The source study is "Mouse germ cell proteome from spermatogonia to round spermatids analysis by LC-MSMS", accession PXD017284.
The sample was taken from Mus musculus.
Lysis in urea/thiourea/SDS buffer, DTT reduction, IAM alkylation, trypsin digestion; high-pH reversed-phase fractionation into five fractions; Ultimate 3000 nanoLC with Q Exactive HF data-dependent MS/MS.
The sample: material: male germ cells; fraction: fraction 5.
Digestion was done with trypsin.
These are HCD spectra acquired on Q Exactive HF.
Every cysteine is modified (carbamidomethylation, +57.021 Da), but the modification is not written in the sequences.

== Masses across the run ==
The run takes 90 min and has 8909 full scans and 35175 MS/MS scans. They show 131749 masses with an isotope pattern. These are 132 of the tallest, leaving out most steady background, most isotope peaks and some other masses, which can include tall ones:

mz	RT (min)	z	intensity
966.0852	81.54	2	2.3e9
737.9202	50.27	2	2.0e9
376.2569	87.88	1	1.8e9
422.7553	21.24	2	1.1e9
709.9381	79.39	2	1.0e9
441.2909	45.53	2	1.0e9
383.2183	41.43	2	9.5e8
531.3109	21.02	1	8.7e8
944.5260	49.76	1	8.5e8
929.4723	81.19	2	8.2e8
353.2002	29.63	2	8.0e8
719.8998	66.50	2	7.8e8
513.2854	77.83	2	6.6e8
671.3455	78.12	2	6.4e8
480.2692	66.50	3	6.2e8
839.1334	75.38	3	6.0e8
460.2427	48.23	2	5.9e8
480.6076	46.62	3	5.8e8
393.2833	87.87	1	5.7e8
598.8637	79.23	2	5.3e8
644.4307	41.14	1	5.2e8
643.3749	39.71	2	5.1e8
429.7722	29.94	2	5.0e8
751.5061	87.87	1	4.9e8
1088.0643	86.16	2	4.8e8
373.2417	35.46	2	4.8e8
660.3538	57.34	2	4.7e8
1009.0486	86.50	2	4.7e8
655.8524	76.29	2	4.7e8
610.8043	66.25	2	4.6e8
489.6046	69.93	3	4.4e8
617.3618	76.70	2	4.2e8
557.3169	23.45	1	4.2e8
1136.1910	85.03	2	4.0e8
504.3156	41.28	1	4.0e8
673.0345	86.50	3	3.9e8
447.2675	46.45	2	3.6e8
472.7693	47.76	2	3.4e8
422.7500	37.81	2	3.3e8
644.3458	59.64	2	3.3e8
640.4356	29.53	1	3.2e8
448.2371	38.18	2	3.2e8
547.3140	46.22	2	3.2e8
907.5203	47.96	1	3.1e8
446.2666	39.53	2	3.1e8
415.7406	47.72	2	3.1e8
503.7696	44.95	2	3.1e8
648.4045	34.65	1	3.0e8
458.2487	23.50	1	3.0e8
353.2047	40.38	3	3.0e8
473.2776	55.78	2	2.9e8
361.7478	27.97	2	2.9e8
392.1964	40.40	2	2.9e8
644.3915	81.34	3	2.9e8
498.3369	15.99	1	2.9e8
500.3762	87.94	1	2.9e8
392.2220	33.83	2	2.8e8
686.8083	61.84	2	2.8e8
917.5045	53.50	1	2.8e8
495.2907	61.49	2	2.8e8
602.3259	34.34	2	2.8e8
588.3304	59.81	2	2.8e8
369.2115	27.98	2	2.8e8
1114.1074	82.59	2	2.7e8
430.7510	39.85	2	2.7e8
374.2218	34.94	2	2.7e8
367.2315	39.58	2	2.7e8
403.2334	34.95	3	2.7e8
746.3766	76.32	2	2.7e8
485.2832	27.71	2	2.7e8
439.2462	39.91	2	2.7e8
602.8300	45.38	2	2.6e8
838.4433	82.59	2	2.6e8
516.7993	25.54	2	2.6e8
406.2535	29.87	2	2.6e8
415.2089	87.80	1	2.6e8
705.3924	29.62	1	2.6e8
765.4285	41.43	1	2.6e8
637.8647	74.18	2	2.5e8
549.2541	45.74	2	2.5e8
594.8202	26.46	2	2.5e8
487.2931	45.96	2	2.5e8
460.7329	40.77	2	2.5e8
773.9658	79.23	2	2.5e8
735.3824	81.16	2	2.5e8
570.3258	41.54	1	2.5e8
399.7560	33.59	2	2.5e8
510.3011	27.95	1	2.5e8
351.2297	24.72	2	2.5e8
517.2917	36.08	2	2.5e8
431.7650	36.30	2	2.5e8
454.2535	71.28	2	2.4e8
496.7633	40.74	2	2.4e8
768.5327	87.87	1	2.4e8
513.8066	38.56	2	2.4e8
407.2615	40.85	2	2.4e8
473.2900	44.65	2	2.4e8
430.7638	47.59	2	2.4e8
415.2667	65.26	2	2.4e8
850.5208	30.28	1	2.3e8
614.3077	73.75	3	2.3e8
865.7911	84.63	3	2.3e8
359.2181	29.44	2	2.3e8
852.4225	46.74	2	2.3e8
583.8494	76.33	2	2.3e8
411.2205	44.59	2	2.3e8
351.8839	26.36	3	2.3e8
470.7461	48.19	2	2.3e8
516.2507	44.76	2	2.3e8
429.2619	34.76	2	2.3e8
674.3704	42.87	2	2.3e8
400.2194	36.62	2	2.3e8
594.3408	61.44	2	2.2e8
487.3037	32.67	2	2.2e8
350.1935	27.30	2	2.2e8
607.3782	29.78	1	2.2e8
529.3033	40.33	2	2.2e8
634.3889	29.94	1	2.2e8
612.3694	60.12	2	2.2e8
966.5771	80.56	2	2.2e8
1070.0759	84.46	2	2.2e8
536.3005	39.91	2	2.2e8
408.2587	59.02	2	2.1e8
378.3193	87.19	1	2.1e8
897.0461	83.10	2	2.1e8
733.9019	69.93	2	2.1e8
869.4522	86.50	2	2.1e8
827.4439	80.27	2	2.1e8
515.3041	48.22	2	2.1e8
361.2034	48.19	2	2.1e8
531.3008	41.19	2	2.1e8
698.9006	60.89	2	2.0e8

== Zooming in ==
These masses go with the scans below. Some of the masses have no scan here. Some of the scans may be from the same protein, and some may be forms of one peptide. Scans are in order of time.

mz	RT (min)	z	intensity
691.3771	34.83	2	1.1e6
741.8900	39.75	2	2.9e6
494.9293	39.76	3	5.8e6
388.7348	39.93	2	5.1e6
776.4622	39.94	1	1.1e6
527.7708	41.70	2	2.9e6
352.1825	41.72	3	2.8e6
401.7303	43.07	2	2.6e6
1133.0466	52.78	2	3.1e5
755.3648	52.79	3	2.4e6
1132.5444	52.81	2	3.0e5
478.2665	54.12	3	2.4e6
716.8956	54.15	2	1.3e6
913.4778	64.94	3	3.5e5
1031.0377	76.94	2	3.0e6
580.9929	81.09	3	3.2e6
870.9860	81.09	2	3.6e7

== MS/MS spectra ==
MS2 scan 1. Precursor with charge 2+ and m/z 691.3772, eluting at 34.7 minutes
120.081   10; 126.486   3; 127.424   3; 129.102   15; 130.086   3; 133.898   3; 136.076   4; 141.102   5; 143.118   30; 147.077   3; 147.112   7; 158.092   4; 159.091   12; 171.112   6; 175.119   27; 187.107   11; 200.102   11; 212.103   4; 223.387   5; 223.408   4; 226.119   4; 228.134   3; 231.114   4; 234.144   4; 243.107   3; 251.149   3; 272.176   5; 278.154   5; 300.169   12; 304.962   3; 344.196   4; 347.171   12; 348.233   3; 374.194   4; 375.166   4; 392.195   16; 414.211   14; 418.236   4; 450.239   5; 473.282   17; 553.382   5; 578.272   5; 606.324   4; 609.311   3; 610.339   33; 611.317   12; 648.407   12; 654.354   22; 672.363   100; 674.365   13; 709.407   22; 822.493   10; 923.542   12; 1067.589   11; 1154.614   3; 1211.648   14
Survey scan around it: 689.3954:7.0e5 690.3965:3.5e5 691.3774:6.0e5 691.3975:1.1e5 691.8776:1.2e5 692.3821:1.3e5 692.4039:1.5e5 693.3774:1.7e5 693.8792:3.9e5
Rank 1: GIGSGSTIVHAVQR, probability 99%
Peak annotations: 143.118 is a2; 158.092 is y1-NH3; 171.112 is b2; 175.119 is y1; 228.134 is b3; 473.282 is y4; 606.324 is y12²⁺; 610.339 is y5; 654.354 is y13-NH3²⁺; 709.407 is y6; 822.493 is y7; 923.542 is y8; 1067.589 is y10; 1154.614 is y11; 1211.648 is y12

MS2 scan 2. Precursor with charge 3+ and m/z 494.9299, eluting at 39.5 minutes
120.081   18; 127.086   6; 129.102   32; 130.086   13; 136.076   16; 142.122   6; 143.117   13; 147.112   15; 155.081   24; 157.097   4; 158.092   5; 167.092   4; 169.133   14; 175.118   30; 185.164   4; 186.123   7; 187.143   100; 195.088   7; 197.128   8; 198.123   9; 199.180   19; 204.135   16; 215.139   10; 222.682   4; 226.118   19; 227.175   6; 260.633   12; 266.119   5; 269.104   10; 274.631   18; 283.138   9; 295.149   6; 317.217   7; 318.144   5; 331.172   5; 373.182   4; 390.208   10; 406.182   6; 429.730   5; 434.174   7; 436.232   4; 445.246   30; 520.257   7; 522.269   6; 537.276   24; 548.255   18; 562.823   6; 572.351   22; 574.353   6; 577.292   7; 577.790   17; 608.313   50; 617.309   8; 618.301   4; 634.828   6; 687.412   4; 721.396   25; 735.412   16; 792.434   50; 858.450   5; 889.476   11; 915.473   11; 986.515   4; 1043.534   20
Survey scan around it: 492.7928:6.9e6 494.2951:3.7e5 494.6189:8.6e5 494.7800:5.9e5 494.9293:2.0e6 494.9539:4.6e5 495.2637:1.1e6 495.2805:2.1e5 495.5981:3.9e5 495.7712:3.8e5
Rank 1: TLPQGAGHLAFSQR, probability 99%
Peak annotations: 120.081 is imm F; 158.092 is y1-NH3; 167.092 is internal GH-CO; 175.118 is y1; 187.143 is a2; 195.088 is internal GH; 197.128 is b2-H2O; 198.123 is internal PQ-CO; 215.139 is b2; 226.118 is internal PQ; 283.138 is internal PQG; 373.182 is y3-NH3; 390.208 is y3; 429.730 is y7²⁺; 520.257 is y4-NH3; 522.269 is y10²⁺; 537.276 is y4; 548.255 is internal PQGAGH; 577.292 is y11-H2O²⁺; 577.790 is y11-NH3²⁺; 608.313 is y5; 634.828 is y12²⁺; 721.396 is y6; 858.450 is y7; 915.473 is y8; 986.515 is y9; 1043.534 is y10

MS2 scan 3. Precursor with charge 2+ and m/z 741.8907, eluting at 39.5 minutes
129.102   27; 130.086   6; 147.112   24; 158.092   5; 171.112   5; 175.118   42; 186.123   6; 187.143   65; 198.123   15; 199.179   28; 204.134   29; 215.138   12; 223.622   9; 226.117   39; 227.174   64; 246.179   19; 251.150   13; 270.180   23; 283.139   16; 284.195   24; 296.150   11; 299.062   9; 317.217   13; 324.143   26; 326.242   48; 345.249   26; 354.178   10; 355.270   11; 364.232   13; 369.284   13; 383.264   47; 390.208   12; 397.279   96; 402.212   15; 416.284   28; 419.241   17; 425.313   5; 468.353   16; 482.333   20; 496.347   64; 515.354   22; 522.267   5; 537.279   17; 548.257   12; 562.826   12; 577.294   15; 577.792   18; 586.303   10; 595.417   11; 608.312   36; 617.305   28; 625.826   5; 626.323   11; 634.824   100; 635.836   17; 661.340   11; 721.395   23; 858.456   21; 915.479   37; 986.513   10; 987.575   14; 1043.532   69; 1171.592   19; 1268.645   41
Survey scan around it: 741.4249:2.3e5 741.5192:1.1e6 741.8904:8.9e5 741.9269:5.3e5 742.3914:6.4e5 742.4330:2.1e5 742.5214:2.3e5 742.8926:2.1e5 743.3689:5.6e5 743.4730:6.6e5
The same neutral mass as scan 2, in a different charge state and at about the same time. Recurring here: scan 2's y5, y6, y7, y8, y9, y10, y10²⁺ and y12²⁺.
Rank 1: TLPQGAGHLAFSQR, probability 99%
Peak annotations: 158.092 is y1-NH3; 175.118 is y1; 187.143 is a2; 215.138 is b2; 283.139 is internal PQG; 284.195 is a3; 354.178 is internal PQGA; 390.208 is y3; 522.267 is y10²⁺; 537.279 is y4; 548.257 is internal PQGAGH; 577.294 is y11-H2O²⁺; 577.792 is y11-NH3²⁺; 586.303 is y11²⁺; 608.312 is y5; 625.826 is y12-H2O²⁺; 634.824 is y12²⁺; 721.395 is y6; 858.456 is y7; 915.479 is y8; 986.513 is y9; 1043.532 is y10; 1171.592 is y11; 1268.645 is y12

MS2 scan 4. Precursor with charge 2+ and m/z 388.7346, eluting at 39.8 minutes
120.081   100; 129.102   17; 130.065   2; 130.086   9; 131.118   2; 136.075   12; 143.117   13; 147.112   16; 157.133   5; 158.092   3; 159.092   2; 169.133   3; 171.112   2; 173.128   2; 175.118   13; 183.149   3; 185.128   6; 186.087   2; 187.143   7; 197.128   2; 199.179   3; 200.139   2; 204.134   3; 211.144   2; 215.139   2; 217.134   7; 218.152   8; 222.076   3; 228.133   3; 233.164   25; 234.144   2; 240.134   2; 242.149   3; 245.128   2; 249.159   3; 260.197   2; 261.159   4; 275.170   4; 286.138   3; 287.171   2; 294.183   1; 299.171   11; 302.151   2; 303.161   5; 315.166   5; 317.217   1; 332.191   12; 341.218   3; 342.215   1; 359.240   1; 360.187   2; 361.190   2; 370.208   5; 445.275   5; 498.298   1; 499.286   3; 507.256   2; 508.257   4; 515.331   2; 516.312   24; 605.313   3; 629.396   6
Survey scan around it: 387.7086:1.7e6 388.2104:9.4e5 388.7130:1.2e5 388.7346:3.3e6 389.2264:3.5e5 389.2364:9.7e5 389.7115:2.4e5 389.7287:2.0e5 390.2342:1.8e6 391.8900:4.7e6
Rank 1: FLALNAK, probability 99%
Peak annotations: 120.081 is imm F; 129.102 is y1-H2O; 130.086 is y1-NH3; 147.112 is y1; 157.133 is internal LA-CO; 158.092 is internal NA-CO; 185.128 is internal LA; 186.087 is internal NA; 200.139 is y2-H2O; 218.152 is y2; 228.133 is internal LN; 233.164 is a2; 261.159 is b2; 299.171 is internal ALN; 315.166 is y3-NH3; 370.208 is internal ALNA; 445.275 is b4; 499.286 is y5-NH3; 516.312 is y5; 629.396 is y6

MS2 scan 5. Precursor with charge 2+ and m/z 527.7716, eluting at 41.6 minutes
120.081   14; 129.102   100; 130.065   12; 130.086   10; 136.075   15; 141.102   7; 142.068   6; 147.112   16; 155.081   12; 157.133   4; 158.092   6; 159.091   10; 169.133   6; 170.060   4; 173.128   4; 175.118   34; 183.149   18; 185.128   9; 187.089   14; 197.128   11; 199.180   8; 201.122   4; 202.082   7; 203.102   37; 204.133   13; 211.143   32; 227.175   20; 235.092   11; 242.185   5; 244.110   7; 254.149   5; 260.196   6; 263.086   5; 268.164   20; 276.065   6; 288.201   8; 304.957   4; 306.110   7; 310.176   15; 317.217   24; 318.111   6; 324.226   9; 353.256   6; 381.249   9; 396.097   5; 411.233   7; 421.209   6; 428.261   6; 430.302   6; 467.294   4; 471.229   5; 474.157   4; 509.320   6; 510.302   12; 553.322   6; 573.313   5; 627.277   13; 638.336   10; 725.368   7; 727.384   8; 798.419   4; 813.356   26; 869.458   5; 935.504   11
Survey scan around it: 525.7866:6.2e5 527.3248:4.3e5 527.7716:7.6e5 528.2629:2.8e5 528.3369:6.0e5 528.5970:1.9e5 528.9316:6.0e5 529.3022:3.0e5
Rank 1: LKWGMEYK, probability 99%
Peak annotations: 129.102 is y1-H2O; 130.086 is y1-NH3; 136.075 is imm Y; 147.112 is y1; 159.091 is imm W; 242.185 is b2; 310.176 is y2; 411.233 is b3-NH3; 421.209 is y3-H2O; 428.261 is b3; 471.229 is y7²⁺; 627.277 is y5; 813.356 is y6

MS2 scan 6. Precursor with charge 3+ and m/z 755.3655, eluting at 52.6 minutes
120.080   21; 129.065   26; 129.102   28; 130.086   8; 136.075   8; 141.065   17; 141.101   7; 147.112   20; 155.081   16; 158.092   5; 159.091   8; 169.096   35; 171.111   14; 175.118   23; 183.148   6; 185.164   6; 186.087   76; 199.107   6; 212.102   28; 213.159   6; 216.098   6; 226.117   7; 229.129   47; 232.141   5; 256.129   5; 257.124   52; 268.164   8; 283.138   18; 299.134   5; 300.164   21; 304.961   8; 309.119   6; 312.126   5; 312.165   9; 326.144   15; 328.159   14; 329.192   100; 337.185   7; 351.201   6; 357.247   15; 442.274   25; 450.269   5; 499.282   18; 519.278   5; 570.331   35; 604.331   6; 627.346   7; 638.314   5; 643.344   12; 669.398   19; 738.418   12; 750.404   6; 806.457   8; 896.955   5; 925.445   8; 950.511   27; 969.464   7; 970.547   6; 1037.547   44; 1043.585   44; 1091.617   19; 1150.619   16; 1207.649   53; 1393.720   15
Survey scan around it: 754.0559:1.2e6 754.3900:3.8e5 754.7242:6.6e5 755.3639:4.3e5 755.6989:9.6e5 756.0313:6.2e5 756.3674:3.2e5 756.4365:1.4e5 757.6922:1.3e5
Rank 1: AGGAASGGGGNNWGLSGSHVQLPGR, probability 99%
Peak annotations: 129.065 is b2; 155.081 is internal PG; 158.092 is a3; 159.091 is imm W; 171.111 is internal GL; 175.118 is y1; 186.087 is b3; 216.098 is internal ASG; 229.129 is a4; 232.141 is y2; 257.124 is b4; 268.164 is internal LPG; 300.164 is a5; 312.165 is y3-NH3; 328.159 is b5; 329.192 is y3; 442.274 is y4; 519.278 is y10²⁺; 570.331 is y5; 604.331 is y12²⁺; 669.398 is y6; 806.457 is y7; 896.955 is y18²⁺; 925.445 is y19²⁺; 950.511 is y9; 1037.547 is y10; 1150.619 is y11; 1207.649 is y12; 1393.720 is y13

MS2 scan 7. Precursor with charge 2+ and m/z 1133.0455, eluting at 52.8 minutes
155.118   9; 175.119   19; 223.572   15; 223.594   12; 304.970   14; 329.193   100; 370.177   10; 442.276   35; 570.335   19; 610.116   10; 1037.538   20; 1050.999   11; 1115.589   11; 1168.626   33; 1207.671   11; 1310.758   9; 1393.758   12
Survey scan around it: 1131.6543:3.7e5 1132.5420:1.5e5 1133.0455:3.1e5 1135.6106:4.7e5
Rank 1: AGGAASGGGGNNWGLSGSHVQLPGR via the M+1 peak, probability 90%
Peak annotations: 175.119 is y1; 329.193 is y3; 442.276 is y4; 570.335 is y5; 1037.538 is y10

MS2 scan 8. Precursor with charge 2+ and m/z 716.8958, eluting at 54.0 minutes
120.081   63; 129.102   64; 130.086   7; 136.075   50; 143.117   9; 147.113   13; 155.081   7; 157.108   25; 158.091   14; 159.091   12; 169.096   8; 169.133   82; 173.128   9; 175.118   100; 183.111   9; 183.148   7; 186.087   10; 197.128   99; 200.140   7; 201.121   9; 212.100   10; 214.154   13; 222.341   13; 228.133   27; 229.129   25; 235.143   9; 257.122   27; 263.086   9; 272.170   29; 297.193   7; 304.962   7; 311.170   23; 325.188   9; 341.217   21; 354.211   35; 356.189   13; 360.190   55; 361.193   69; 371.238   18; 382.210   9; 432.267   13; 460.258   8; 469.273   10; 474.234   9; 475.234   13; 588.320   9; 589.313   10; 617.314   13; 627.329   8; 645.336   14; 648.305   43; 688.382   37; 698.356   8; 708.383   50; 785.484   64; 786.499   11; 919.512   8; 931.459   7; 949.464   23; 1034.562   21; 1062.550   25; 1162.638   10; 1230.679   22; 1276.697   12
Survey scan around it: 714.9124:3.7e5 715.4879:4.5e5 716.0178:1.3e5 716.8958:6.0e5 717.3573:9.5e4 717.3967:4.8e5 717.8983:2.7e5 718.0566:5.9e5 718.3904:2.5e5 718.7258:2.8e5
Rank 1: RNVYDLTSIPVR, probability 99%
Peak annotations: 136.075 is imm Y; 157.108 is y1-H2O; 158.091 is y1-NH3; 175.118 is y1; 354.211 is y3-NH3; 371.238 is y3; 475.234 is b8²⁺; 648.305 is b5; 708.383 is parent-NH3²⁺; 785.484 is y7; 931.459 is b8-H2O; 949.464 is b8; 1034.562 is a9; 1062.550 is b9; 1162.638 is y10; 1276.697 is y11

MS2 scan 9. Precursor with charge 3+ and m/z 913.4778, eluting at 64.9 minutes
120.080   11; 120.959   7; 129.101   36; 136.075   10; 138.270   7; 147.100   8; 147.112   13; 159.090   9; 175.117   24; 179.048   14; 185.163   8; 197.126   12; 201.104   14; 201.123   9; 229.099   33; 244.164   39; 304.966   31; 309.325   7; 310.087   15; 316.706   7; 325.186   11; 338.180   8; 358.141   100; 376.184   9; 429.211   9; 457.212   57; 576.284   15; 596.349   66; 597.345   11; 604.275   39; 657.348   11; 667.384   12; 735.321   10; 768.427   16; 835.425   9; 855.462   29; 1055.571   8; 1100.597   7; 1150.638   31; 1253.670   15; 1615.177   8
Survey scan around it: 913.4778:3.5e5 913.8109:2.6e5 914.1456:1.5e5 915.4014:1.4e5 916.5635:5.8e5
Rank 1: LSHMPPLPLNPSSNPTSLSTAPPVQR, probability 90%
Peak annotations: 175.117 is y1; 201.123 is b2; 325.186 is internal PLN; 338.180 is b3; 596.349 is y5; 667.384 is y6; 768.427 is y7; 855.462 is y8; 1055.571 is y10; 1100.597 is b10; 1253.670 is y12

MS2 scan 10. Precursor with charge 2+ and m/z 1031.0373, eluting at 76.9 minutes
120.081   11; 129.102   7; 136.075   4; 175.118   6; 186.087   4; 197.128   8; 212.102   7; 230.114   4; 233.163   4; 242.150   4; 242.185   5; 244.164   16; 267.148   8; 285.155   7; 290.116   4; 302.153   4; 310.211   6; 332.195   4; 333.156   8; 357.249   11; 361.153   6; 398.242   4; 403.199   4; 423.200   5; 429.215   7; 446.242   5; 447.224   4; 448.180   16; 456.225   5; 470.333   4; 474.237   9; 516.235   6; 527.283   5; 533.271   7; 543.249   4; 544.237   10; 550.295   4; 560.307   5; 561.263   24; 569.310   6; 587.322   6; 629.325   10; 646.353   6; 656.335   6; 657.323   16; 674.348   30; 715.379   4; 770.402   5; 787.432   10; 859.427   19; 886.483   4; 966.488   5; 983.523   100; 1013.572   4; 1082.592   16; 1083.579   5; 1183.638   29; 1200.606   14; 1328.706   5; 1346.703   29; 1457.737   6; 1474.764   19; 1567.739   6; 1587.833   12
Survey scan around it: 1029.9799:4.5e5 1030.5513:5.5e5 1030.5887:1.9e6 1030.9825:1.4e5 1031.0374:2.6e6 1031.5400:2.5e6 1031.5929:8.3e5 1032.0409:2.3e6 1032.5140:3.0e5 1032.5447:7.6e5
Rank 1: ATGMLLQYTVPGAEAAAQLR, probability 99%
Peak annotations: 136.075 is imm Y; 175.118 is y1; 197.128 is internal VP; 212.102 is b3-H2O; 230.114 is b3; 242.150 is internal LQ; 290.116 is internal TGM; 302.153 is internal GML; 333.156 is a4; 361.153 is b4; 403.199 is internal TGML; 446.242 is a5; 456.225 is b5-H2O; 474.237 is b5; 569.310 is b6-H2O; 587.322 is b6; 715.379 is b7; 983.523 is y10; 1082.592 is y11; 1183.638 is y12; 1346.703 is y13; 1457.737 is y14-NH3; 1474.764 is y14; 1587.833 is y15

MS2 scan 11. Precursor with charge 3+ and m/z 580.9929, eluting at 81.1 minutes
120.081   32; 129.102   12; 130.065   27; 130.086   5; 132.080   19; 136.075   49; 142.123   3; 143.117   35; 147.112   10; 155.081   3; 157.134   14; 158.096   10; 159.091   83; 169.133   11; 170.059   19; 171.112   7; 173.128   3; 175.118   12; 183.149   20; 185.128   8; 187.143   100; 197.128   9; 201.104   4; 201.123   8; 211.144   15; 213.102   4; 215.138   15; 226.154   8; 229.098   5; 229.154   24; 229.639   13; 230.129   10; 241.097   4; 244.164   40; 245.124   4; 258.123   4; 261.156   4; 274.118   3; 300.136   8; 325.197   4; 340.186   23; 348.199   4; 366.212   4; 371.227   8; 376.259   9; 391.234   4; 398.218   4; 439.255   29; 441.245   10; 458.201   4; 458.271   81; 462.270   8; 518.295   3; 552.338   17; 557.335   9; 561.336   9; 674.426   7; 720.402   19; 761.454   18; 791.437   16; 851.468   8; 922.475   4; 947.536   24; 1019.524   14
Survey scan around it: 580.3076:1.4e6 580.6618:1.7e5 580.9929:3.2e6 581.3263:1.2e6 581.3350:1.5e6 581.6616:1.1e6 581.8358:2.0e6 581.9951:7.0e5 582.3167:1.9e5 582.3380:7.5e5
Rank 1: GIPIEVIPMAYVPVSR, probability 99%
Peak annotations: 136.075 is imm Y; 143.117 is a2; 171.112 is b2; 175.118 is y1; 229.639 is y4²⁺; 245.124 is y2-NH3; 300.136 is internal PMA; 340.186 is internal PIE; 439.255 is internal PIEV; 441.245 is y4-NH3; 458.271 is y4; 552.338 is internal PIEVI; 557.335 is y5; 720.402 is y6; 791.437 is y7; 922.475 is y8; 1019.524 is y9
Further peaks fit a co-eluting peptide: TLWSLVAFPK, charge 2, m/z 581.33; its peaks: 147.112 is y1; 215.138 is b2; 244.164 is y2; 391.234 is y3; 462.270 is y4; 561.336 is y5; 761.454 is y7; 947.536 is y8

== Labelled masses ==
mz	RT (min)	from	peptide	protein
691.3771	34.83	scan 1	GIGSGSTIVHAVQR	Rpia
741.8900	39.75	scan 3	TLPQGAGHLAFSQR	Wdr46
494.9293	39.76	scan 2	TLPQGAGHLAFSQR	Wdr46
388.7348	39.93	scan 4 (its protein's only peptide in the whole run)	FLALNAK	Haus3 (rests on one peptide)
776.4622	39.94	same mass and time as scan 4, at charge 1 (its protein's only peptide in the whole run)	FLALNAK	Haus3 (rests on one peptide)
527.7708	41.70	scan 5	LKWGMEYK	Snrpf
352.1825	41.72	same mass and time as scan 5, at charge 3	LKWGMEYK	Snrpf
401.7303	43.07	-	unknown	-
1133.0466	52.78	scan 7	AGGAASGGGGNNWGLSGSHVQLPGR via the M+1 peak	Rpia
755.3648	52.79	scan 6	AGGAASGGGGNNWGLSGSHVQLPGR	Rpia
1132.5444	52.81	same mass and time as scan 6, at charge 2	AGGAASGGGGNNWGLSGSHVQLPGR	Rpia
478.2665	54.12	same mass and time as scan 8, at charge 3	RNVYDLTSIPVR	Faf1
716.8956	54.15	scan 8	RNVYDLTSIPVR	Faf1
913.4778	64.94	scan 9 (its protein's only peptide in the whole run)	LSHMPPLPLNPSSNPTSLSTAPPVQR	Bcl9 (rests on one peptide)
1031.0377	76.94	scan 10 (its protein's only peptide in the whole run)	ATGMLLQYTVPGAEAAAQLR	Zfyve21 (rests on one peptide)
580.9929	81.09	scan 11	GIPIEVIPMAYVPVSR	Rpia
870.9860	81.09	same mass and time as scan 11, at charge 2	GIPIEVIPMAYVPVSR	Rpia

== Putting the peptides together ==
- Scans 1, 6, 7 and 11: 3 peptides of Ribose-5-phosphate isomerase (Rpia, P47968). These scans cover residues 22-46, 94-107 and 205-220 of its 303 residues.